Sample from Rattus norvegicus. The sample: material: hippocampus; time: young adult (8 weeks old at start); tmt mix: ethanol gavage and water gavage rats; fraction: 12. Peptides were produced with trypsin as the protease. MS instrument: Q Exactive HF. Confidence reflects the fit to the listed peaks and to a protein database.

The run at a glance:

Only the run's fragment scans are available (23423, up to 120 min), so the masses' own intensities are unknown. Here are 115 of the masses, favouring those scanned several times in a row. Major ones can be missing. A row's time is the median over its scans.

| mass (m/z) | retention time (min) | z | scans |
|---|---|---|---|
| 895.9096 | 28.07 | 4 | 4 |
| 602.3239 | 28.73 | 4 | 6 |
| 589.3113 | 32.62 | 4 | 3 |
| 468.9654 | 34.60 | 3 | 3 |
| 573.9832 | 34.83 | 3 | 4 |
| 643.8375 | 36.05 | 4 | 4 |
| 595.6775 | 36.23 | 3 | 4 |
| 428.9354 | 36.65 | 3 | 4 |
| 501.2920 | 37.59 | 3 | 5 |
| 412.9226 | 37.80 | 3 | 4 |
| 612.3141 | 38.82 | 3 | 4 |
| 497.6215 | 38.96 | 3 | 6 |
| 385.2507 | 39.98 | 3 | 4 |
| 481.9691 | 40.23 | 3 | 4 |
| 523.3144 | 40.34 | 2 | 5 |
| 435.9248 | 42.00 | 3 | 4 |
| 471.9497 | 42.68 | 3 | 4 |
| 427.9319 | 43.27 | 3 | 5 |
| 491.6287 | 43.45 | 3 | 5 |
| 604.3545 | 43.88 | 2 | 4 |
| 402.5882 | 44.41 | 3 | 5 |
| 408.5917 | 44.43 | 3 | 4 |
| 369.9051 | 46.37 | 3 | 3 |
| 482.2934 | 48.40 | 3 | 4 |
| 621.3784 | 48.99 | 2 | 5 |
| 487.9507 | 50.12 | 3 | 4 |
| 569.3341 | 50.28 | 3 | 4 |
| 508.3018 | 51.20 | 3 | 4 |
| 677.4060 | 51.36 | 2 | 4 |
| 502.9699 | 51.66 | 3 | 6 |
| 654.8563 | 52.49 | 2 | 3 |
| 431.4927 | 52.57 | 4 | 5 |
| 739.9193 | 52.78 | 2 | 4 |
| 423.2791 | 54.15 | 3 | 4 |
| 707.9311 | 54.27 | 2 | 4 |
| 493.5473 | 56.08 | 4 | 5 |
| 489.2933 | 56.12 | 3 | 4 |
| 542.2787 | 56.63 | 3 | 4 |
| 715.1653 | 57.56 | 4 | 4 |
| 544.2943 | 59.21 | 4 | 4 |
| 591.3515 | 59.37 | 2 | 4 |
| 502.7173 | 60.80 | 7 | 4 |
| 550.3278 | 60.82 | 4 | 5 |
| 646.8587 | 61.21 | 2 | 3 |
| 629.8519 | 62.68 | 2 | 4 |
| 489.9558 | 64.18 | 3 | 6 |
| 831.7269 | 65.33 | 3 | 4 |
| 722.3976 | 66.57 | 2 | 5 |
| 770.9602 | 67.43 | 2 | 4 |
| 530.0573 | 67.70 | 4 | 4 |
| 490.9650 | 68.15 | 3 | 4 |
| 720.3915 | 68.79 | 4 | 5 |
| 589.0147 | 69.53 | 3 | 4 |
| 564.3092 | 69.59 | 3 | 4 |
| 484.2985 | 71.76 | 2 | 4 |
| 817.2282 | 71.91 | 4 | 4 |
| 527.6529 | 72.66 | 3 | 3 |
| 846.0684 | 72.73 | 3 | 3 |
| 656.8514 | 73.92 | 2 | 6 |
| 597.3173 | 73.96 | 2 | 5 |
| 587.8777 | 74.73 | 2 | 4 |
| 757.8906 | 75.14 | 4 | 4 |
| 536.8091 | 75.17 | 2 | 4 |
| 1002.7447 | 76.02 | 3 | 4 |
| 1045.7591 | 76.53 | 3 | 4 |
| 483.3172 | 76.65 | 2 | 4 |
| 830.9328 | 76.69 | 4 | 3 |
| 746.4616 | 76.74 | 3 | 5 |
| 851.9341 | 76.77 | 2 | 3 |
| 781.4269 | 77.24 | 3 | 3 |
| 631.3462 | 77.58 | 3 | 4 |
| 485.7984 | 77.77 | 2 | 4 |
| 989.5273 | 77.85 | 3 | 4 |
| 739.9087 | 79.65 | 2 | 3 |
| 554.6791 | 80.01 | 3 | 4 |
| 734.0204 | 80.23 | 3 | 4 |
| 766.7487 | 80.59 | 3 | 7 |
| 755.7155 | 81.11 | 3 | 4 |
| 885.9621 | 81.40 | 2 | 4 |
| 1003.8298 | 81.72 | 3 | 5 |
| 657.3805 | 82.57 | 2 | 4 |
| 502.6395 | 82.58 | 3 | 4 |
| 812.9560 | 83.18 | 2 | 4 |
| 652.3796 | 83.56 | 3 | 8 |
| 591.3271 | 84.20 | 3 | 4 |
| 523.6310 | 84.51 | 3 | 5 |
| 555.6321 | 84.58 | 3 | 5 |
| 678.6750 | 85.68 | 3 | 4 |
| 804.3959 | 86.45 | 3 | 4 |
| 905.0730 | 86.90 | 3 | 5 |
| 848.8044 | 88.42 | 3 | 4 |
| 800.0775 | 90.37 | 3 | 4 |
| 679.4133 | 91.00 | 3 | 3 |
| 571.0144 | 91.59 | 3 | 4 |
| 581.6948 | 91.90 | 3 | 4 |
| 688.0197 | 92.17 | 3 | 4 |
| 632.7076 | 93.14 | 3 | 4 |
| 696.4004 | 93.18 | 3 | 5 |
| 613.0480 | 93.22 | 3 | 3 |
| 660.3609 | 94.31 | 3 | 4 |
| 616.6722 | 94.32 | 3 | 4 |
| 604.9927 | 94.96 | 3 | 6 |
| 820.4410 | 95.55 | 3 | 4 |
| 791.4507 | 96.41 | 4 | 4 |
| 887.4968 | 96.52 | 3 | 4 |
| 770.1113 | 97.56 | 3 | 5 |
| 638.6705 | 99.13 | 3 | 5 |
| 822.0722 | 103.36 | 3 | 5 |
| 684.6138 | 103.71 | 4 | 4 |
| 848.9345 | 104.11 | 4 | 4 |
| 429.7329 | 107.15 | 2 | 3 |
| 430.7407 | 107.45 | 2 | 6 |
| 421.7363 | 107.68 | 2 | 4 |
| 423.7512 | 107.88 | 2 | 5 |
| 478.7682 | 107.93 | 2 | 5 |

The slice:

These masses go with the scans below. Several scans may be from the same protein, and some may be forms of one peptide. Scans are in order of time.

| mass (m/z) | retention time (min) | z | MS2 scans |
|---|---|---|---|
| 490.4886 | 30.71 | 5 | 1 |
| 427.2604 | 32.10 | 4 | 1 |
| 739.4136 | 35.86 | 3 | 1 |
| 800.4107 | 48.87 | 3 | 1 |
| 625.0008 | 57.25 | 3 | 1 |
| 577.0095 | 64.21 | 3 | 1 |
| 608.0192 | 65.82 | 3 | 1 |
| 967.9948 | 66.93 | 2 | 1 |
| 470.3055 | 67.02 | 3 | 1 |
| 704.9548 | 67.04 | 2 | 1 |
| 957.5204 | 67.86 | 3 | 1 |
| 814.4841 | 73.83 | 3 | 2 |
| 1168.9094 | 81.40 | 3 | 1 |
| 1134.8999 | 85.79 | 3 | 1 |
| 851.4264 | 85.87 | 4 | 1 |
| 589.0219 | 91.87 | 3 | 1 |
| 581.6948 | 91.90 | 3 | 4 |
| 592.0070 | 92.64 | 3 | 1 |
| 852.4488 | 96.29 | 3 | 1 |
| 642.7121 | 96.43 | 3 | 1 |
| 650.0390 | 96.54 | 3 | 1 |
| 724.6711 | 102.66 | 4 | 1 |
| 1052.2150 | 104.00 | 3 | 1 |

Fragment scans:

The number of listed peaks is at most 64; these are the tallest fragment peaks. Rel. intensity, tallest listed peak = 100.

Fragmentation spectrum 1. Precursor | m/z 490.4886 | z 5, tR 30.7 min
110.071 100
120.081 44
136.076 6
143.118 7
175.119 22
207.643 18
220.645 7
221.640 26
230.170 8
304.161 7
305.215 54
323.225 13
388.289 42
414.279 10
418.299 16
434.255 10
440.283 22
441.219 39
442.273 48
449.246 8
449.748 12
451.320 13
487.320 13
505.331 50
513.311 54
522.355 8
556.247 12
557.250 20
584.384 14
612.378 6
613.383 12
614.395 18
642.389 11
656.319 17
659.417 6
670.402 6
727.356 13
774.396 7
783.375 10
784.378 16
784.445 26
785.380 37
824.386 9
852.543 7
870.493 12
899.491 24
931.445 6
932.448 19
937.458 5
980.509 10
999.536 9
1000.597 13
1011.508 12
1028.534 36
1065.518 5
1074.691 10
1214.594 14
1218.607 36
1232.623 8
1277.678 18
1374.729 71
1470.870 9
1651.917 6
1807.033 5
Fragment annotation: 451.320 y1 +K[TMTpro], 522.355 y2 +A, 1277.678 y9, 1374.729 y10 +P, 1807.033 y11 +K[TMTpro], 418.299 b1 +[TMTpro]-L, 505.331 b2 +S, 642.389 b3 +H, 1074.691 b4 +K[TMTpro], 487.320 b2-H2O, 614.395 a3, 110.071 immonium H, 305.215 intact tag
Peptide matches:
* [TMTpro]-LSHK[TMTpro]PSDRPNGEAK[TMTpro] (very high, 99%)
From: Metabotropic glutamate receptor 7 (Grm7, P35400)
Another precursor seems to contribute: [TMTpro]-HAVGNNEFGAVDHER, 4+, precursor 489.75. Ions: 175.119 y1, 304.161 y2, 441.219 y3, 513.311 b2, 556.247 y4, 612.378 b3, 783.375 y7

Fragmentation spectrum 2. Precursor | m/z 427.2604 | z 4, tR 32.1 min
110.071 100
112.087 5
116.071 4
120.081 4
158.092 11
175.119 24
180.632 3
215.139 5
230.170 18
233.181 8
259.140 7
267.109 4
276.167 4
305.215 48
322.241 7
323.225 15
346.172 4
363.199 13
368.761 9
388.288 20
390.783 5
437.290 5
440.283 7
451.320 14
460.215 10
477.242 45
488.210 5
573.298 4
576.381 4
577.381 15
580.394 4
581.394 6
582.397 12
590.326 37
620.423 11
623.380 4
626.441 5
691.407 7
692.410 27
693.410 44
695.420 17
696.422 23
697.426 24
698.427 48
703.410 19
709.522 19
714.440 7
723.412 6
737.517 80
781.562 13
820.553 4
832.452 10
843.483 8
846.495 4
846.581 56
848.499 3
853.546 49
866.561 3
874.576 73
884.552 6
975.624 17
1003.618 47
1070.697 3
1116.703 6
Fragment annotation: 175.119 y1 +R, 276.167 y2 +T, 363.199 y3 +S, 477.242 y4 +N, 590.326 y5 +L, 703.410 y6 +L, 832.452 y7 +E, 737.517 b1 +[TMTpro]-K[TMTpro], 874.576 b2 +H, 1003.618 b3 +E, 1116.703 b4 +L, 158.092 y1-NH3, 259.140 y2-NH3, 346.172 y3-NH3, 460.215 y4-NH3, 573.298 y5-NH3, 709.522 a1, 846.581 a2, 975.624 a3, 267.109 internal-HE, 110.071 immonium H, 112.087 immonium R-NH3, 305.215 intact tag
Peptide matches:
* [TMTpro]-K[TMTpro]HELLNSTR (very high, 99%)
From: General transcription factor II-I (Gtf2i, Q5U2Y1)

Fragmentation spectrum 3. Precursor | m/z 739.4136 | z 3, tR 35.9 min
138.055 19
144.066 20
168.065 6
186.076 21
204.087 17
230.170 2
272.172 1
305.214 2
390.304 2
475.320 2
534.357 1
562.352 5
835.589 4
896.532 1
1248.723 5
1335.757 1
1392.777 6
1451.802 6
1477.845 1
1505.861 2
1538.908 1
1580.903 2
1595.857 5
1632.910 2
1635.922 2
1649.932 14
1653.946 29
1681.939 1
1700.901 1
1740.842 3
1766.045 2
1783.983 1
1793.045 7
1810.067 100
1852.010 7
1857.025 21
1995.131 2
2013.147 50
Fragment annotation: no assignments
Peptide matches: unknown

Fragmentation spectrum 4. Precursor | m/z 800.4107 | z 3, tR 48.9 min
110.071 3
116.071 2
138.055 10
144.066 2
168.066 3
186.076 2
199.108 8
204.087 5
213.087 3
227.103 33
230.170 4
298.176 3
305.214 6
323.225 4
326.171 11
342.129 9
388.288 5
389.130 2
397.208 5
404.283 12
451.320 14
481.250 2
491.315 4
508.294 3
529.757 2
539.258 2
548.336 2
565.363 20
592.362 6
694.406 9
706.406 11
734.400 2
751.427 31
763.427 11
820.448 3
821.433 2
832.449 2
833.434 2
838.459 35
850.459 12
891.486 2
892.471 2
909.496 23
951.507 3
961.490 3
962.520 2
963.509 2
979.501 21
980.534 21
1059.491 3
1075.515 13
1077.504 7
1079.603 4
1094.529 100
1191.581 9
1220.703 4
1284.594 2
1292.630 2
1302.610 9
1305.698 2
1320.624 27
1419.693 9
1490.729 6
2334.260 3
Fragment annotation: 451.320 y1 +K[TMTpro], 565.363 y2 +N, 694.406 y3 +E, 751.427 y4 +G, 838.459 y5 +S, 909.496 y6 +A, 980.534 y7 +A, 1079.603 y8 +V, 1305.698 y10 +PE, 404.283 b1 +[TMTpro]-V, 491.315 b2 +S, 592.362 b3 +T, 706.406 b4 +N, 763.427 b5 +G, 850.459 b6 +S, 979.501 b7 +E, 1094.529 b8 +D, 1191.581 b9 +P, 1320.624 b10 +E, 1419.693 b11 +V, 1490.729 b12 +A, 548.336 y2-NH3, 734.400 y4-NH3, 820.448 y5-H2O, 821.433 y5-NH3, 891.486 y6-H2O, 892.471 y6-NH3, 962.520 y7-H2O, 963.509 y7-NH3, 832.449 b6-H2O, 833.434 b6-NH3, 961.490 b7-H2O, 1077.504 b8-NH3, 1302.610 b10-H2O, 951.507 a7, 1292.630 a10, 199.108 internal-PE-CO, 213.087 internal-DP, 227.103 internal-PE, 326.171 internal-PEV, 342.129 internal-EDP, 389.130 internal-GSED, 397.208 internal-PEVA, 305.214 intact tag
Peptide matches:
* [TMTpro]-VSTNGSEDPEVAASGENK[TMTpro] (very high, 99%)
From: E3 ubiquitin-protein ligase (Itch, A0A0G2K9T1)

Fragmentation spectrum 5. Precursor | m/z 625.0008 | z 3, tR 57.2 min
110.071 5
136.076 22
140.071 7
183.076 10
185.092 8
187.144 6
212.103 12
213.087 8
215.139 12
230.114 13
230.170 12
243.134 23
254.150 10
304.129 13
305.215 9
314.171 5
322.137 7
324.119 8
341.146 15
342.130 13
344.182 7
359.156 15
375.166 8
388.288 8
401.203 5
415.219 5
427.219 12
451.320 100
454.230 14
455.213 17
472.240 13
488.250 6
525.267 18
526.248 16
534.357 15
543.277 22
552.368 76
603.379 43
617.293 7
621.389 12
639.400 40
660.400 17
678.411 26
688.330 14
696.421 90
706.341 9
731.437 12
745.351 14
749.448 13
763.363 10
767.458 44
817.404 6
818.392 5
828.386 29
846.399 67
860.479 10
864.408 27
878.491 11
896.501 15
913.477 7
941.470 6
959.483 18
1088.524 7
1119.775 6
Fragment annotation: 451.320 y1 +K[TMTpro], 552.368 y2 +T, 639.400 y3 +S, 696.421 y4 +G, 767.458 y5 +A, 896.501 y6 +E, 230.114 b2 +QT, 359.156 b3 +E, 472.240 b4 +I, 543.277 b5 +A, 706.341 b6 +Y, 763.363 b7 +G, 864.408 b8 +T, 534.357 y2-H2O, 621.389 y3-H2O, 678.411 y4-H2O, 749.448 y5-H2O, 878.491 y6-H2O, 212.103 b2-H2O, 213.087 b2-NH3, 341.146 b3-H2O, 342.130 b3-NH3, 454.230 b4-H2O, 455.213 b4-NH3, 525.267 b5-H2O, 526.248 b5-NH3, 688.330 b6-H2O, 745.351 b7-H2O, 846.399 b8-H2O, 959.483 b9-H2O, 1088.524 b10-H2O, 187.144 internal-TL-CO, 215.139 internal-TL, 243.134 internal-EI, 314.171 internal-EIA, 344.182 internal-TEI, 401.203 internal-GTLE, 415.219 internal-TEIA, 136.076 immonium Y, 305.215 intact tag
Peptide matches:
* QTEIAYGTLEAGSTK[TMTpro] (very high, 99%)
From: Glutamate receptor 1 (Gria1, P19490)

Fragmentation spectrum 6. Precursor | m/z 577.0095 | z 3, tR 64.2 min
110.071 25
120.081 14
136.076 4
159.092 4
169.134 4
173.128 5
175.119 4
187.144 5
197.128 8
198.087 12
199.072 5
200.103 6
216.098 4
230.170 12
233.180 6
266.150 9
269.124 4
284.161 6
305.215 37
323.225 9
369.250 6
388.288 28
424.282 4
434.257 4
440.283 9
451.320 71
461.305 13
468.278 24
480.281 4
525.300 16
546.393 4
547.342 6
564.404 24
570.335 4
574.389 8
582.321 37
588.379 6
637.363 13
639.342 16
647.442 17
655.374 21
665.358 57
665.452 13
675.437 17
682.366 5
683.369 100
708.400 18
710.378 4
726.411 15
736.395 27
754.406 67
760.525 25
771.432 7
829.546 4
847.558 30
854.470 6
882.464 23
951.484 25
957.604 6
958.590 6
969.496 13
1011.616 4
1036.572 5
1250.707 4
Fragment annotation: 451.320 y1 +K[TMTpro], 564.404 y2 +L, 647.442 y3 +T[Dehydrated], 760.525 y4 +L, 847.558 y5 +S, 424.282 y5++, 468.278 b1 +[TMTpro]-Y, 525.300 b2 +G, 582.321 b3 +G, 683.369 b4 +T, 754.406 b5 +A, 882.464 b6 +Q, 969.496 b7 +S, 546.393 y2-H2O, 829.546 y5-H2O, 957.604 y6-H2O, 958.590 y6-NH3, 665.358 b4-H2O, 736.395 b5-H2O, 951.484 b7-H2O, 440.283 a1, 655.374 a4, 726.411 a5, 854.470 a6, 169.134 internal-LT[Dehydrated]-CO, 197.128 internal-LT[Dehydrated], 198.087 internal-QS-H2O, 200.103 internal-AQ, 216.098 internal-QS, 266.150 internal-SLT[Dehydrated]-H2O, 284.161 internal-SLT[Dehydrated], 136.076 immonium Y, 305.215 intact tag
Peptide matches:
* [TMTpro]-YGGTAQSLT[Dehydrated]LK[TMTpro] (moderate, 80%)
From: AP-2 complex subunit alpha (Ap2a1, D3ZUY8), if the peptide is right

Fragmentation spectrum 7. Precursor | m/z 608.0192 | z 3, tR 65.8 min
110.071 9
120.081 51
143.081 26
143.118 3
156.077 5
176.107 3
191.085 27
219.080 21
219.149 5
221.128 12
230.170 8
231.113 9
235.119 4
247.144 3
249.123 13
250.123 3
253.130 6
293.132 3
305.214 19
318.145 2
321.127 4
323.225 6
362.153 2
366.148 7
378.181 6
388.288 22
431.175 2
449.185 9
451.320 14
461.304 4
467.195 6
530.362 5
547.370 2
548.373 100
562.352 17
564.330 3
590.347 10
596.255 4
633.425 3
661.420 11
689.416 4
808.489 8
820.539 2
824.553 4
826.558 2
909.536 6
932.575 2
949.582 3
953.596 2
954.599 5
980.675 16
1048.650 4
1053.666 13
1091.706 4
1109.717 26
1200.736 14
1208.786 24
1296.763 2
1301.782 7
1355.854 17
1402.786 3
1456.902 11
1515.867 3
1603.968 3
Fragment annotation: 451.320 y1 +K[TMTpro], 548.373 y2 +P, 980.675 y3 +K[TMTpro], 1109.717 y4 +E, 1208.786 y5 +V, 1355.854 y6 +F, 1456.902 y7 +T, 1603.968 y8 +F, 219.080 b2 +SM, 366.148 b3 +F, 467.195 b4 +T, 530.362 y2-H2O, 1091.706 y4-H2O, 449.185 b4-H2O, 596.255 b5-H2O, 191.085 a2, 219.149 internal-FV-CO, 221.128 internal-FT-CO, 231.113 internal-FT-H2O, 247.144 internal-FV, 249.123 internal-FT, 562.352 internal-EK[TMTpro], 661.420 internal-VEK[TMTpro], 808.489 internal-FVEK[TMTpro], 120.081 immonium F, 305.214 intact tag
Peptide matches:
* SMFTFVEK[TMTpro]PK[TMTpro] (very high, 99%)
From: Synaptopodin (Synpo, Q9Z327)

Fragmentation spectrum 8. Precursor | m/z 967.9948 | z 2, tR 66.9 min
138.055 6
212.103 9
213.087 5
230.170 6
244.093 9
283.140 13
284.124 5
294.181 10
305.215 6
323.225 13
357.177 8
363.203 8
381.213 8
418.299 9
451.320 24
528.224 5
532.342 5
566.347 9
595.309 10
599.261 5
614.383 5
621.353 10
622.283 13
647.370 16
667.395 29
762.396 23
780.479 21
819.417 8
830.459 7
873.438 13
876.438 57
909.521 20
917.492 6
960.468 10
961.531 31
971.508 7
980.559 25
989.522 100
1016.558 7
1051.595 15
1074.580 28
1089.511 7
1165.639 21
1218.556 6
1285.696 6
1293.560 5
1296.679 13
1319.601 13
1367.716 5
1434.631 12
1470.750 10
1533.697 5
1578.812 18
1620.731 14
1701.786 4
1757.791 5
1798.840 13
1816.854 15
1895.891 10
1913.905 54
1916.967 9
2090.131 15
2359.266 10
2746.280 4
Fragment annotation: 451.320 y1 +K[TMTpro], 566.347 y2 +D, 667.395 y3 +T, 780.479 y4 +I, 909.521 y5 +E, 980.559 y6 +A, 1051.595 y7 +A, 1165.639 y8 +N, 1296.679 y9 +M, 1367.716 y10 +A, 1578.812 y12 +PN, 244.093 b2 +QD, 357.177 b3 +L, 622.283 b6-NH3, 283.140 internal-PNA, 528.224 internal-PNAMN, 599.261 internal-PNAMNA, 305.215 intact tag
Peptide matches:
* QDLPNAMNAAEITDK[TMTpro] (very high, 99%)
From: ADP-ribosylation factor 1 (Arf1, P84079) (or a close relative)

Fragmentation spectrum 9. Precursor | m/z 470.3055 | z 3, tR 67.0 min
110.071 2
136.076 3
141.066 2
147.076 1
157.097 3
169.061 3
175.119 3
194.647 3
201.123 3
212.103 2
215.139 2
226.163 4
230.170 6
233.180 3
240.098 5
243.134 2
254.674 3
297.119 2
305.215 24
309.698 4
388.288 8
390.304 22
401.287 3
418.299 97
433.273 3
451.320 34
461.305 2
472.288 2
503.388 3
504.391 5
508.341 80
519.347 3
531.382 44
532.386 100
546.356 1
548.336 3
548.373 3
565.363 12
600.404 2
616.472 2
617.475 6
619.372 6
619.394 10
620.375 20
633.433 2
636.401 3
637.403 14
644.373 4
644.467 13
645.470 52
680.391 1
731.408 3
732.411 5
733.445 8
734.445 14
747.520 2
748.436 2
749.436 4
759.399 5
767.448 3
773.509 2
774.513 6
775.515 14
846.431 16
Fragment annotation: 451.320 y1 +K[TMTpro], 226.163 y1++, 508.341 y2 +G, 254.674 y2++, 636.401 y3 +Q, 418.299 b1 +[TMTpro]-L, 531.382 b2 +L, 773.509 b4 +EI, 619.372 y3-NH3, 390.304 a1, 503.388 a2, 215.139 internal-LE-CO, 243.134 internal-LE, 305.215 intact tag
Peptide matches:
* [TMTpro]-LLEIQGK[TMTpro] (moderate, 80%)
From: General transcription factor IIIC subunit 4 (Gtf3c4, A0A8I6AGY8), if the peptide is right

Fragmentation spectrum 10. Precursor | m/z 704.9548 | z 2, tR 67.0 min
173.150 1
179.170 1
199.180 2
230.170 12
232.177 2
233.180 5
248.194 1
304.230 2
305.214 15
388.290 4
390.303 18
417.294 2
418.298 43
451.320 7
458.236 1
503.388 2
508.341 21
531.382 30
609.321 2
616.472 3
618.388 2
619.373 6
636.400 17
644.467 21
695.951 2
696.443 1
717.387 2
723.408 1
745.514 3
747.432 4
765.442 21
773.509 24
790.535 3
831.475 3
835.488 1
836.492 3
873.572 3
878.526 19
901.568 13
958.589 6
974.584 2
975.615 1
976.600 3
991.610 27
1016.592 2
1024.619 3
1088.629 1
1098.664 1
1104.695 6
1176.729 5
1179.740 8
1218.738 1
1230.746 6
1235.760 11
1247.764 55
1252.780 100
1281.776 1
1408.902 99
Fragment annotation: 451.320 y1 +K[TMTpro], 508.341 y2 +G, 636.400 y3 +Q, 765.442 y4 +E, 878.526 y5 +I, 991.610 y6 +L, 418.298 b1 +[TMTpro]-L, 531.382 b2 +L, 644.467 b3 +I, 773.509 b4 +E, 901.568 b5 +Q, 958.589 b6 +G, 618.388 y3-H2O, 619.373 y3-NH3, 747.432 y4-H2O, 974.584 y6-NH3, 390.303 a1, 503.388 a2, 616.472 a3, 745.514 a4, 873.572 a5, 695.951 prec-H2O++, 696.443 prec-NH3++, 1408.902 prec, 305.214 intact tag
Peptide matches:
* [TMTpro]-LLIEQGK[TMTpro] (moderate, 75%)

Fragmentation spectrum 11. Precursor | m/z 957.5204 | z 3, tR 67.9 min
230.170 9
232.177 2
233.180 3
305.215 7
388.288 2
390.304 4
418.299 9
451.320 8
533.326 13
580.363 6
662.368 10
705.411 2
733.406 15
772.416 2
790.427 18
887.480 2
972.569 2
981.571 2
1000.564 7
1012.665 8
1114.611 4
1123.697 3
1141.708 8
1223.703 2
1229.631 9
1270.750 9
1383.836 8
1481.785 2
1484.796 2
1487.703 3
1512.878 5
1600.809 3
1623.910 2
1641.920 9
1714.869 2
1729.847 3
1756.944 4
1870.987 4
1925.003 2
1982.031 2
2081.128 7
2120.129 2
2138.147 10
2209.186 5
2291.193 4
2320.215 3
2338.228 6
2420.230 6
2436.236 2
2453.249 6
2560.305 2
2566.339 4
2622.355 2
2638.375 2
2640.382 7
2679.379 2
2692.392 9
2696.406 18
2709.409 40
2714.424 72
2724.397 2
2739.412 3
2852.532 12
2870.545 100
Fragment annotation: 451.320 y1 +K[TMTpro], 580.363 y2 +E, 1012.665 y3 +K[TMTpro], 1141.708 y4 +E, 1270.750 y5 +E, 1383.836 y6 +L, 1512.878 y7 +E, 1641.920 y8 +E, 1756.944 y9 +D, 1870.987 y10 +N, 2081.128 y12 +PL, 2138.147 y13 +G, 2209.186 y14 +A, 2338.228 y15 +E, 2453.249 y16 +D, 418.299 b1 +[TMTpro]-I, 533.326 b2 +D, 662.368 b3 +E, 733.406 b4 +A, 790.427 b5 +G, 887.480 b6 +P, 1000.564 b7 +L, 1114.611 b8 +N, 1229.631 b9 +D, 1600.809 b12 +EEL, 1729.847 b13 +E, 2291.193 b15 +EK[TMTpro], 2420.230 b16 +E, 1123.697 y4-H2O, 1623.910 y8-H2O, 2120.129 y13-H2O, 2320.215 y15-H2O, 2436.236 y16-NH3, 772.416 b5-H2O, 390.304 a1, 705.411 a4, 972.569 a7, 2870.545 prec, 305.215 intact tag
Peptide matches:
* [TMTpro]-IDEAGPLNDEELEEK[TMTpro]EK[TMTpro] (very high, 99%)
From: SWI/SNF related, matrix associated, actin dependent regulator of chromatin, subfamily a, member 5 (Smarca5, A0A8I5ZQQ5)

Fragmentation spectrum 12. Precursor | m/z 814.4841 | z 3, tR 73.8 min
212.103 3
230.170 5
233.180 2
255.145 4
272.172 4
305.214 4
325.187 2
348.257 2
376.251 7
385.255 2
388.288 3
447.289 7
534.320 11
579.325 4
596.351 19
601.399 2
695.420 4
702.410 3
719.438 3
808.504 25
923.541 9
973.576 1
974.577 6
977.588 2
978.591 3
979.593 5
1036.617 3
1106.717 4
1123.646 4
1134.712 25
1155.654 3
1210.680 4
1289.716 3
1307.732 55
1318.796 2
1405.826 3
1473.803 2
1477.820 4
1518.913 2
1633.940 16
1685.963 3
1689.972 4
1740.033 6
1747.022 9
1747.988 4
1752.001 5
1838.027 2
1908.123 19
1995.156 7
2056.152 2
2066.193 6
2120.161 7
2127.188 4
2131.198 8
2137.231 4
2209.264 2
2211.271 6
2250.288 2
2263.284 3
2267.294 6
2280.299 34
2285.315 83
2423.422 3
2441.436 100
Fragment annotation: 272.172 y2 +PR, 385.255 y3 +L, 596.351 y5 +PN, 695.420 y6 +V, 808.504 y7 +L, 1036.617 y9 +LD, 1123.646 y10 +S, 1210.680 y11 +S, 1307.732 y12 +P, 1740.033 y13 +K[TMTpro], 1908.123 y15 +PA, 1995.156 y16 +S, 2066.193 y17 +A, 376.251 b1 +[TMTpro]-A, 447.289 b2 +A, 534.320 b3 +S, 702.410 b5 +PA, 1134.712 b6 +K[TMTpro], 1318.796 b8 +PS, 1405.826 b9 +S, 1518.913 b10 +L, 1633.940 b11 +D, 1747.022 b12 +L, 255.145 y2-NH3, 579.325 y5-NH3, 1289.716 y12-H2O, 2250.288 b17-NH3, 348.257 a1, 1106.717 a6, 2441.436 prec, 212.103 internal-PN, 325.187 internal-PNL, 601.399 internal-PAK[TMTpro], 305.214 intact tag
Peptide matches:
* [TMTpro]-AASPAK[TMTpro]PSSLDLVPNLPR (very high, 99%)
From: Synaptopodin (Synpo, Q9Z327)

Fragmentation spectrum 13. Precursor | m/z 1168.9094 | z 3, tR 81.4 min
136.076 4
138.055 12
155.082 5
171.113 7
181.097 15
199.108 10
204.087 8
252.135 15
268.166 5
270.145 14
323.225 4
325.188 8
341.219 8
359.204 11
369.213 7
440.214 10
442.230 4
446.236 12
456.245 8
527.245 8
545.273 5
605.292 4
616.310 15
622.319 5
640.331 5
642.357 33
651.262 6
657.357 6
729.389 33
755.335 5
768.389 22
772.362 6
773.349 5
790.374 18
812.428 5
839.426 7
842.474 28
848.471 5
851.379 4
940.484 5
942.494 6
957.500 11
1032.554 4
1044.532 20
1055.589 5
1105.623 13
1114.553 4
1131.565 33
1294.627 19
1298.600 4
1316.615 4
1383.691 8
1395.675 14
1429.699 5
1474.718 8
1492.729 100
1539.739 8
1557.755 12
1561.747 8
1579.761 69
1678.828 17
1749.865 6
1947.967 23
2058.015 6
Fragment annotation: 359.204 y3 +PSR, 446.236 y4 +S, 642.357 y6 +PV, 729.389 y7 +S, 842.474 y8 +I, 957.500 y9 +D, 1044.532 y10 +S, 1131.565 y11 +S, 1294.627 y12 +Y, 1395.675 y13 +T, 1492.729 y14 +P, 1579.761 y15 +S, 1678.828 y16 +V, 1749.865 y17 +A, 1947.967 y19 +PT, 442.230 b5, 605.292 b6 +Y, 790.374 b8 +NA, 1114.553 b11 +PVQ, 1316.615 b13 +DS, 1429.699 b14 +L, 1557.755 b15 +Q, 1474.718 y14-H2O, 1561.747 y15-H2O, 2058.015 y20-H2O, 772.362 b8-H2O, 773.349 b8-NH3, 1298.600 b13-H2O, 1539.739 b15-H2O, 155.082 internal-PG, 171.113 internal-GL, 181.097 internal-PT-H2O, 199.108 internal-PT, 252.135 internal-PTA-H2O, 268.166 internal-PGL, 270.145 internal-PTA, 325.188 internal-PVQ, 369.213 internal-PTAV, 440.214 internal-PVQD, 456.245 internal-PTAVS, 527.245 internal-PVQDS, 545.273 internal-PGLYN, 616.310 internal-PGLYNA, 640.331 internal-PVQDSL, 651.262 internal-PTYSSD, 136.076 immonium Y
Peptide matches:
* SSPGLYNAPVQDSLQPTAVSPTYSSDISPVSPSR (very high, 99%)
From: Synaptopodin (Synpo, Q9Z327)

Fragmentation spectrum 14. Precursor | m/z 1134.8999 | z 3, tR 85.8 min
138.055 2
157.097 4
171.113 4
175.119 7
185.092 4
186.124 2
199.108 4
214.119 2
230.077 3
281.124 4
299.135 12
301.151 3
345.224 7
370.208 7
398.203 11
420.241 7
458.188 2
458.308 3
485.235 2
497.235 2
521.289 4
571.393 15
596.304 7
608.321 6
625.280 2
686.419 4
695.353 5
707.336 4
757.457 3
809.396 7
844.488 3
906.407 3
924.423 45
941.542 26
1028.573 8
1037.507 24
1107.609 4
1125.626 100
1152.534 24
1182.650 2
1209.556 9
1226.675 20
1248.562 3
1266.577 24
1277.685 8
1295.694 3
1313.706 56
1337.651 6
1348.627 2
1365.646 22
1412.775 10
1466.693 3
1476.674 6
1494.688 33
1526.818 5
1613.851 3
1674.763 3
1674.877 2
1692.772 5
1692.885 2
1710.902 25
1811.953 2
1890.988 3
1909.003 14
Fragment annotation: 175.119 y1 +R, 345.224 y3 +GL, 458.308 y4 +L, 571.393 y5 +L, 686.419 y6 +D, 757.457 y7 +A, 844.488 y8 +S, 941.542 y9 +P, 1028.573 y10 +S, 1125.626 y11 +P, 1226.675 y12 +T, 1313.706 y13 +S, 1412.775 y14 +V, 1526.818 y15 +N, 1613.851 y16 +S, 1710.902 y17 +P, 1811.953 y18 +T, 1909.003 y19 +P, 420.241 b1 +[TMTpro]-D, 521.289 b2 +T, 608.321 b3 +S, 695.353 b4 +S, 809.396 b5 +N, 924.423 b6 +D, 1037.507 b7 +I, 1152.534 b8 +N[Deamidated], 1209.556 b9 +G, 1266.577 b10 +G, 1365.646 b11 +V, 1494.688 b12 +E, 1107.609 y11-H2O, 1295.694 y13-H2O, 1692.885 y17-H2O, 1890.988 y19-H2O, 906.407 b6-H2O, 1248.562 b10-H2O, 1348.627 b11-NH3, 1476.674 b12-H2O, 1674.763 b14-H2O, 1337.651 a11, 1466.693 a12, 157.097 internal-GV, 171.113 internal-LG, 185.092 internal-PS, 186.124 internal-NV-CO, 199.108 internal-PT, 214.119 internal-NV, 230.077 internal-ND, 281.124 internal-PSN-H2O, 299.135 internal-PSN, 301.151 internal-SNV, 398.203 internal-PSNV, 458.188 internal-NDIN[Deamidated], 485.235 internal-PSNVS, 497.235 internal-PTPSN, 596.304 internal-PTPSNV
Peptide matches:
* [TMTpro]-DTSSNDIN[Deamidated]GGVEPTPSNVSTPSPSADLLGLR (very high, 99%)
From: AP-2 complex subunit alpha (Ap2a1, D3ZUY8)

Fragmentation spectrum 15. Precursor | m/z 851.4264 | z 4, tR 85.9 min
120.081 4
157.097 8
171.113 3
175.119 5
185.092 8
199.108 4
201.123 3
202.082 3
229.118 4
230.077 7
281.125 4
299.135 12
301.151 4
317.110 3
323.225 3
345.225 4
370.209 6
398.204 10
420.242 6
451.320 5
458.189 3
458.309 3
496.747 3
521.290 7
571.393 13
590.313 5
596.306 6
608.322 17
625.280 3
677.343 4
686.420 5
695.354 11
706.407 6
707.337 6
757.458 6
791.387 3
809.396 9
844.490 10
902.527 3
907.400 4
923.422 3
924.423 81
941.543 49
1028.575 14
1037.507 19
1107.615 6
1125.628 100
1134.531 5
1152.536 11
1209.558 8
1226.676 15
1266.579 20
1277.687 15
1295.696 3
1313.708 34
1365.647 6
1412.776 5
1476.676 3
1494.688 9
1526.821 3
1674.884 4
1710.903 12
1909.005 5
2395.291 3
The same neutral mass as scan 14, at another charge and at about the same time. Recurring here: scan 14's y10, y11, y12, y13, y14, y15, y17 and y19.
Fragment annotation: 175.119 y1 +R, 345.225 y3 +GL, 458.309 y4 +L, 571.393 y5 +L, 686.420 y6 +D, 757.458 y7 +A, 844.490 y8 +S, 941.543 y9 +P, 1028.575 y10 +S, 1125.628 y11 +P, 1226.676 y12 +T, 1313.708 y13 +S, 1412.776 y14 +V, 1526.821 y15 +N, 1710.903 y17 +PS, 1909.005 y19 +PT, 420.242 b1 +[TMTpro]-D, 521.290 b2 +T, 608.322 b3 +S, 695.354 b4 +S, 809.396 b5 +N, 924.423 b6 +D, 1037.507 b7 +I, 1152.536 b8 +N[Deamidated], 1209.558 b9 +G, 1266.579 b10 +G, 1365.647 b11 +V, 1494.688 b12 +E, 1107.615 y11-H2O, 1295.696 y13-H2O, 590.313 b3-H2O, 677.343 b4-H2O, 791.387 b5-H2O, 907.400 b6-NH3, 1134.531 b8-H2O, 1476.676 b12-H2O, 157.097 internal-GV, 171.113 internal-LG, 185.092 internal-PS, 199.108 internal-PT, 201.123 internal-DI-CO, 202.082 internal-SN, 229.118 internal-DI, 230.077 internal-ND, 281.125 internal-PSN-H2O, 299.135 internal-PSN, 301.151 internal-SNV, 317.110 internal-SND, 398.204 internal-PSNV, 458.189 internal-NDIN[Deamidated], 596.306 internal-PTPSNV
Peptide matches:
* [TMTpro]-DTSSNDIN[Deamidated]GGVEPTPSNVSTPSPSADLLGLR (very high, 99%)
From: AP-2 complex subunit alpha (Ap2a1, D3ZUY8)

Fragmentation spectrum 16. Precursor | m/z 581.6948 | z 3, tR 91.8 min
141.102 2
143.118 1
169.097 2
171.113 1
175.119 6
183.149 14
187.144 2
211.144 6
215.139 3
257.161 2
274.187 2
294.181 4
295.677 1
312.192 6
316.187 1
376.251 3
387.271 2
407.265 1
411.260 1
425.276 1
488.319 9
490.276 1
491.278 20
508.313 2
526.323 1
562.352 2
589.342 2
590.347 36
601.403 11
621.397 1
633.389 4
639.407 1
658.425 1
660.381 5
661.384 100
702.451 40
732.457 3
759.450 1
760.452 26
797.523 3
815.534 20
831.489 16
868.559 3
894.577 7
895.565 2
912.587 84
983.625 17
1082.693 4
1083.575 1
Fragment annotation: 175.119 y1 +R, 274.187 y2 +V, 387.271 y3 +L, 488.319 y4 +T, 601.403 y5 +I, 702.451 y6 +T, 815.534 y7 +L, 912.587 y8 +P, 983.625 y9 +A, 1082.693 y10 +V, 376.251 b1 +[TMTpro]-A, 491.278 b2 +D, 590.347 b3 +V, 661.384 b4 +A, 760.452 b5 +V, 831.489 b6 +A, 257.161 y2-NH3, 797.523 y7-H2O, 894.577 y8-H2O, 895.565 y8-NH3, 562.352 a3, 633.389 a4, 732.457 a5, 141.102 internal-AP-CO, 143.118 internal-VA-CO, 169.097 internal-AP, 171.113 internal-VA, 183.149 internal-PL-CO, 187.144 internal-LT-CO, 211.144 internal-PL, 215.139 internal-LT, 294.181 internal-PLT-H2O, 312.192 internal-PLT, 316.187 internal-TIT, 425.276 internal-PLTI, 526.323 internal-PLTIT, 639.407 internal-PLTITL
Peptide matches:
* [TMTpro]-ADVAVAPLTITLVR (very high, 99%)
From: Glutamate receptor 1 (Gria1, P19490)

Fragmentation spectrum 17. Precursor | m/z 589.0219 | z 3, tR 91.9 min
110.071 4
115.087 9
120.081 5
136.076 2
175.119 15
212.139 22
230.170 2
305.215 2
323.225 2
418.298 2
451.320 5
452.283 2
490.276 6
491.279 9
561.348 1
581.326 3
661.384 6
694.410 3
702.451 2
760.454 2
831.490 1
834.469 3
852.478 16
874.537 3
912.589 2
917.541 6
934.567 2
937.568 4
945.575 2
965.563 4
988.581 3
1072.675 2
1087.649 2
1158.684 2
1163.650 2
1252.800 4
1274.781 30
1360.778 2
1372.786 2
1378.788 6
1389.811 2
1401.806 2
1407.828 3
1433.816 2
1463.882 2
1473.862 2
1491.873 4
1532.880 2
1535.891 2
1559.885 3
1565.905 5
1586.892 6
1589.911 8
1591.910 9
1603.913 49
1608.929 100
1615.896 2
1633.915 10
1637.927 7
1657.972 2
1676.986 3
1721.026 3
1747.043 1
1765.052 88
Fragment annotation: no assignments
Peptide matches: no reliable match

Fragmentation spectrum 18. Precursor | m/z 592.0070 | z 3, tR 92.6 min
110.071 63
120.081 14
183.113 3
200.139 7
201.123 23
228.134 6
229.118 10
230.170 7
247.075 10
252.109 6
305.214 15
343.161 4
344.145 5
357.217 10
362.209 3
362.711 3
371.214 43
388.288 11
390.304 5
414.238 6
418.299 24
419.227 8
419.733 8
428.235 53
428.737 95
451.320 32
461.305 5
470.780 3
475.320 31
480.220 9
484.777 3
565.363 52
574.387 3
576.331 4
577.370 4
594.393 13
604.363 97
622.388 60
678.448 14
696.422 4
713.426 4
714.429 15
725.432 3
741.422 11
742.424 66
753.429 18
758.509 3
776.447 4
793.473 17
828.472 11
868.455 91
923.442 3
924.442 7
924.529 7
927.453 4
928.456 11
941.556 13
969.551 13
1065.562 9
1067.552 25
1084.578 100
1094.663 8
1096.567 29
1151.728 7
Fragment annotation: 451.320 y1 +K[TMTpro], 565.363 y2 +N, 678.448 y3 +L, 793.473 y4 +D, 418.299 b1 +[TMTpro]-L, 475.320 b2 +G, 622.388 b3 +F, 753.429 b4 +M, 868.455 b5 +D, 1096.567 b7 +ID, 776.447 y4-NH3, 390.304 a1, 594.393 a3, 725.432 a4, 343.161 internal-DLN, 344.145 internal-DID, 120.081 immonium F, 305.214 intact tag
Peptide matches:
* [TMTpro]-LGFMDIDLNK[TMTpro] (very high, 99%)
From: Glutamate receptor 1 (Gria1, P19490)

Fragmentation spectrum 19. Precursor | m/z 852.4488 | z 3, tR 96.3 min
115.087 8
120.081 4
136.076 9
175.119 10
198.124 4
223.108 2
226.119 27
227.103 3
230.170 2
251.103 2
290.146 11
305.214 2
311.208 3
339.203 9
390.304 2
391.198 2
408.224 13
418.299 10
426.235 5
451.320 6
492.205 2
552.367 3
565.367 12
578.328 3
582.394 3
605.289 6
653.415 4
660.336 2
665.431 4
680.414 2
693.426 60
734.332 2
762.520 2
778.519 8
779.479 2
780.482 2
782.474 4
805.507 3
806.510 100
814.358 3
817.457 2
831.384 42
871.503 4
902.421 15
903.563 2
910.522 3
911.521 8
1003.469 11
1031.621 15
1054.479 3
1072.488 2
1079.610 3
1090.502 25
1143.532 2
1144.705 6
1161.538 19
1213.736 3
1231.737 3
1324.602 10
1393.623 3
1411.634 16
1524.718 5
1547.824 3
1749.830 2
Fragment annotation: 175.119 y1 +R, 290.146 y2 +D, 492.205 y4 +SD, 605.289 y5 +L, 734.332 y6 +E, 831.384 y7 +P, 902.421 y8 +A, 1003.469 y9 +T, 1090.502 y10 +S, 1161.538 y11 +A, 1324.602 y12 +Y, 1411.634 y13 +S, 1524.718 y14 +I, 1749.830 y16 +PQ, 418.299 b1 +[TMTpro]-L, 565.367 b2 +F, 693.426 b3 +Q, 806.510 b4 +I, 903.563 b5 +P, 1031.621 b6 +Q, 1144.705 b7 +I, 1231.737 b8 +S, 814.358 y7-NH3, 1072.488 y10-H2O, 1143.532 y11-H2O, 1393.623 y13-H2O, 1213.736 b8-H2O, 390.304 a1, 665.431 a3, 778.519 a4, 198.124 internal-PQ-CO, 223.108 internal-SY-CO, 226.119 internal-PQ, 227.103 internal-PE, 251.103 internal-SY, 339.203 internal-QIP, 426.235 internal-PQIS, 660.336 internal-PQISYA, 120.081 immonium F, 136.076 immonium Y, 305.214 intact tag
Peptide matches:
* [TMTpro]-LFQIPQISYASTAPELSDDR (very high, 99%)
From: Metabotropic glutamate receptor 7 (Grm7, P35400)

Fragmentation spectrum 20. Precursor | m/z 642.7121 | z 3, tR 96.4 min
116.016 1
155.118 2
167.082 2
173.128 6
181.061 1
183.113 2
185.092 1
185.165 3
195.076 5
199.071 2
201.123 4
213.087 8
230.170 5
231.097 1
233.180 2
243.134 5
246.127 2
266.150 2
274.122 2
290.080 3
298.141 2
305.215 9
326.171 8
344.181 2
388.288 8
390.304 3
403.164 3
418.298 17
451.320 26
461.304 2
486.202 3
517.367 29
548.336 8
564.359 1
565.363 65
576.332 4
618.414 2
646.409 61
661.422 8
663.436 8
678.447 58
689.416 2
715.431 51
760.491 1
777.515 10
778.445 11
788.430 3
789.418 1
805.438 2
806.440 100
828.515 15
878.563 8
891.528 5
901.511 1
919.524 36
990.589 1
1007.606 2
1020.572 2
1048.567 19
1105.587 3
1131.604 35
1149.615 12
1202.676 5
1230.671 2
Fragment annotation: 451.320 y1 +K[TMTpro], 565.363 y2 +N, 678.447 y3 +L, 777.515 y4 +V, 878.563 y5 +T, 1007.606 y6 +E, 418.298 b1 +[TMTpro]-L, 517.367 b2 +V, 646.409 b3 +E, 806.440 b4 +C[Carbamidomethyl], 919.524 b5 +L, 1048.567 b6 +E, 1149.615 b7 +T, 548.336 y2-NH3, 661.422 y3-NH3, 760.491 y4-NH3, 788.430 b4-H2O, 901.511 b5-H2O, 1131.604 b7-H2O, 1230.671 b8-H2O, 390.304 a1, 618.414 a3, 778.445 a4, 891.528 a5, 1020.572 a6, 173.128 internal-TV-CO, 183.113 internal-TV-H2O, 201.123 internal-TV, 213.087 internal-ET-H2O, 231.097 internal-ET, 243.134 internal-LE, 246.127 internal-C[Carbamidomethyl]L-CO, 274.122 internal-C[Carbamidomethyl]L, 290.080 internal-EC[Carbamidomethyl], 326.171 internal-LET-H2O, 344.181 internal-LET, 403.164 internal-EC[Carbamidomethyl]L, 305.215 intact tag
Peptide matches:
* [TMTpro]-LVEC[Carbamidomethyl]LETVLNK[TMTpro] (very high, 99%)
From: AP-2 complex subunit alpha (Ap2a1, D3ZUY8)

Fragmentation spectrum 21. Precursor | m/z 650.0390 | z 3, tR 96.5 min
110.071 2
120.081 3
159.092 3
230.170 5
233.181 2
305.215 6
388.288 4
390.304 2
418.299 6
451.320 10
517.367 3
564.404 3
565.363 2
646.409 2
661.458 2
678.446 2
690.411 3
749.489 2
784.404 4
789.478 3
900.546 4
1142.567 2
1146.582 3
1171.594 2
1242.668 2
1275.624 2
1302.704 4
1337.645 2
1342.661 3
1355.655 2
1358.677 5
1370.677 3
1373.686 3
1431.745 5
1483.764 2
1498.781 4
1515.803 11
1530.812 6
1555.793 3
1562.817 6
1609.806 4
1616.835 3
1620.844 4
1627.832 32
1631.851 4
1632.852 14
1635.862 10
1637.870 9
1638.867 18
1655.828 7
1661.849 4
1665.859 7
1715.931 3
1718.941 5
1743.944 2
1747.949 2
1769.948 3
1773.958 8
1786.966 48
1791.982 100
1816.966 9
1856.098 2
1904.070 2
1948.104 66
Fragment annotation: 451.320 y1 +K[TMTpro], 565.363 y2 +N, 678.446 y3 +L, 1302.704 y8, 1431.745 y9 +E, 1530.812 y10 +V, 418.299 b1 +[TMTpro]-L, 517.367 b2 +V, 646.409 b3 +E, 1171.594 b7, 390.304 a1, 1948.104 prec, 305.215 intact tag
Peptide matches:
* [TMTpro]-LVEC[Carbamidomethyl]LETVLNK[TMTpro] with a sodium ion in place of a proton (+21.982 Da) (unlocalised) (low, 40%)
From: AP-2 complex subunit alpha (Ap2a1, D3ZUY8), if the peptide is right

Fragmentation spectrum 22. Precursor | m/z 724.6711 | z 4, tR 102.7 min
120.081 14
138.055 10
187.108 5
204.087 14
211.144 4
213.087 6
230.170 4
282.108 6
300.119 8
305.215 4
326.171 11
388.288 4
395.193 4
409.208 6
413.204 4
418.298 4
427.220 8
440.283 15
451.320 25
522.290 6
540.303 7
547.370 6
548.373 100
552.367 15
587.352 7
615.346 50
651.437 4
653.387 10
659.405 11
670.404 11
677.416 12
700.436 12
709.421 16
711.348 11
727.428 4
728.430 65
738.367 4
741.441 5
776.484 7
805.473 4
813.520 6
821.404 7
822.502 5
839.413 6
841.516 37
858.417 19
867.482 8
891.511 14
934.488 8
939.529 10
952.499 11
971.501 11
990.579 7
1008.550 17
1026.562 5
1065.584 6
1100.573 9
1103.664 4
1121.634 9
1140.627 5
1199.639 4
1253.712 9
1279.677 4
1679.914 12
Fragment annotation: 451.320 y1 +K[TMTpro], 548.373 y2 +P, 677.416 y3 +E, 776.484 y4 +V, 891.511 y5 +D, 990.579 y6 +V, 1103.664 y7 +L, 659.405 y9++ +TL, 615.346 b2 +[TMTpro]-YF, 728.430 b3 +I, 841.516 b4 +L, 1140.627 b7 +PDS, 1253.712 b8 +L, 1679.914 b12, 440.283 a1, 587.352 a2, 700.436 a3, 813.520 a4, 211.144 internal-LP, 213.087 internal-PD, 282.108 internal-PDS-H2O, 300.119 internal-PDS, 326.171 internal-LPD, 413.204 internal-LPDS, 427.220 internal-PLDT, 540.303 internal-PLDTL, 653.387 internal-PLDTLL, 120.081 immonium F, 305.215 intact tag
Peptide matches:
* [TMTpro]-YFILPDSLPLDTLLVDVEPK[TMTpro] (very high, 99%)
From: Small nuclear ribonucleoprotein Sm D1 (Snrpd1, A6KNE7)

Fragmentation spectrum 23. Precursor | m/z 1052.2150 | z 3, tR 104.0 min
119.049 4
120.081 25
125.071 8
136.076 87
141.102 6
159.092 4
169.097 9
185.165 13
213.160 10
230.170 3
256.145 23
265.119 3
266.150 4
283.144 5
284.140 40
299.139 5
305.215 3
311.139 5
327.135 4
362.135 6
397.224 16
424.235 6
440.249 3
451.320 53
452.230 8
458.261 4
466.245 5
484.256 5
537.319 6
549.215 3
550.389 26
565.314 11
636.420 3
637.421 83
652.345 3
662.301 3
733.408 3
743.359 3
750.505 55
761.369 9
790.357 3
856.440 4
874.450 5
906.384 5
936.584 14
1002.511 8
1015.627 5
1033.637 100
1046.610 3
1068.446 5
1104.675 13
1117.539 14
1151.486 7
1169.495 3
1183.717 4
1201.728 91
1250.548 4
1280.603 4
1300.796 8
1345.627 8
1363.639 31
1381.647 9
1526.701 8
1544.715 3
Fragment annotation: 451.320 y1 +K[TMTpro], 550.389 y2 +V, 637.421 y3 +S, 750.505 y4 +L, 936.584 y5 +W, 1033.637 y6 +P, 1104.675 y7 +A, 1201.728 y8 +P, 1300.796 y9 +V, 213.160 b2 +IV, 458.261 b5 +SSA, 761.369 b8 +STD, 874.450 b9 +L, 1002.511 b10 +Q, 1117.539 b11 +D, 1280.603 b12 +Y, 1381.647 b13 +T, 1544.715 b14 +Y, 1015.627 y6-H2O, 1183.717 y8-H2O, 440.249 b5-H2O, 743.359 b8-H2O, 856.440 b9-H2O, 1363.639 b13-H2O, 1526.701 b14-H2O, 185.165 a2, 141.102 internal-PA-CO, 169.097 internal-PA, 256.145 internal-PW-CO, 265.119 internal-YT, 266.150 internal-PAP, 283.144 internal-YF-CO, 284.140 internal-PW, 299.139 internal-YY-CO, 311.139 internal-YF, 327.135 internal-YY, 397.224 internal-PWL, 452.230 internal-PAPW, 484.256 internal-PWLS, 565.314 internal-PAPWL, 652.345 internal-PAPWLS, 120.081 immonium F, 136.076 immonium Y, 159.092 immonium W, 305.215 intact tag
Peptide matches:
* IVSSASTDLQDYTYYFVPAPWLSVK[TMTpro] (very high, 99%)
From: AP-2 complex subunit alpha (Ap2a1, D3ZUY8)

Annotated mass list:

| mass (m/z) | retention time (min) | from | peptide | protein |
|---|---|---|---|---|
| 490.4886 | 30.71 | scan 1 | [TMTpro]-LSHK[TMTpro]PSDRPNGEAK[TMTpro] | Grm7 |
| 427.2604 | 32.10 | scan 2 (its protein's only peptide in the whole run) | [TMTpro]-K[TMTpro]HELLNSTR | Gtf2i (rests on one peptide) |
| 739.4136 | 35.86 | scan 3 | unknown | - |
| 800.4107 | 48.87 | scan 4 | [TMTpro]-VSTNGSEDPEVAASGENK[TMTpro] | Itch |
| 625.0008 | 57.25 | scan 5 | QTEIAYGTLEAGSTK[TMTpro] | Gria1 |
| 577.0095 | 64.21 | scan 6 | [TMTpro]-YGGTAQSLT[Dehydrated]LK[TMTpro] (uncertain) | Ap2a1, if the peptide is right |
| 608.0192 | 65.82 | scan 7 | SMFTFVEK[TMTpro]PK[TMTpro] | Synpo |
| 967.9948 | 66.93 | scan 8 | QDLPNAMNAAEITDK[TMTpro] | Arf1 (or a close relative) |
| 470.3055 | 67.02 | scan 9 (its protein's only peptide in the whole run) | [TMTpro]-LLEIQGK[TMTpro] (uncertain) | Gtf3c4, if the peptide is right (rests on one peptide) |
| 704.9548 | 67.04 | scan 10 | [TMTpro]-LLIEQGK[TMTpro] (uncertain) | - |
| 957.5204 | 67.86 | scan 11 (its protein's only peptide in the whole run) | [TMTpro]-IDEAGPLNDEELEEK[TMTpro]EK[TMTpro] | Smarca5 (rests on one peptide) |
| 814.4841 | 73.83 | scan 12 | [TMTpro]-AASPAK[TMTpro]PSSLDLVPNLPR | Synpo |
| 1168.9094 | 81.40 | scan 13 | SSPGLYNAPVQDSLQPTAVSPTYSSDISPVSPSR | Synpo |
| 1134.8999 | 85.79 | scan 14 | [TMTpro]-DTSSNDIN[Deamidated]GGVEPTPSNVSTPSPSADLLGLR | Ap2a1 |
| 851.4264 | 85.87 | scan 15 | [TMTpro]-DTSSNDIN[Deamidated]GGVEPTPSNVSTPSPSADLLGLR | Ap2a1 |
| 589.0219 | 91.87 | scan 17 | unknown | - |
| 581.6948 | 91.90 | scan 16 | [TMTpro]-ADVAVAPLTITLVR | Gria1 |
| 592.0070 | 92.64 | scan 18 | [TMTpro]-LGFMDIDLNK[TMTpro] | Gria1 |
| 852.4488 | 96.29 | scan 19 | [TMTpro]-LFQIPQISYASTAPELSDDR | Grm7 |
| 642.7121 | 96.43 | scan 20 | [TMTpro]-LVEC[Carbamidomethyl]LETVLNK[TMTpro] | Ap2a1 |
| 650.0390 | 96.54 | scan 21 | [TMTpro]-LVEC[Carbamidomethyl]LETVLNK[TMTpro] with a sodium ion in place of a proton (+21.982 Da) (unlocalised) (only a guess) | Ap2a1, if the peptide is right |
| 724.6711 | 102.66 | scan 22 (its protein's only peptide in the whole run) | [TMTpro]-YFILPDSLPLDTLLVDVEPK[TMTpro] | Snrpd1 (rests on one peptide) |
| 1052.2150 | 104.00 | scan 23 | IVSSASTDLQDYTYYFVPAPWLSVK[TMTpro] | Ap2a1 |

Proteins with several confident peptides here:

- Scans 1 and 19: 2 peptides of Metabotropic glutamate receptor 7 (Grm7, P35400). These scans cover residues 171-190 and 876-889 of its 915 residues.
- Scans 5, 16 and 18: 3 peptides of Glutamate receptor 1 (Gria1, P19490). These scans cover residues 233-242, 486-499 and 656-670 of its 907 residues.
- Scans 7, 12 and 13: 3 peptides of Synaptopodin (Synpo, Q9Z327). These scans cover residues 612-621, 833-850 and 865-898 of its 931 residues.
- Scans 14, 15, 20 and 23: 3 peptides of AP-2 complex subunit alpha (Ap2a1, D3ZUY8). These scans cover residues 236-260, 280-290 and 634-664 of its 977 residues. Scans 6 and 21 may belong here too.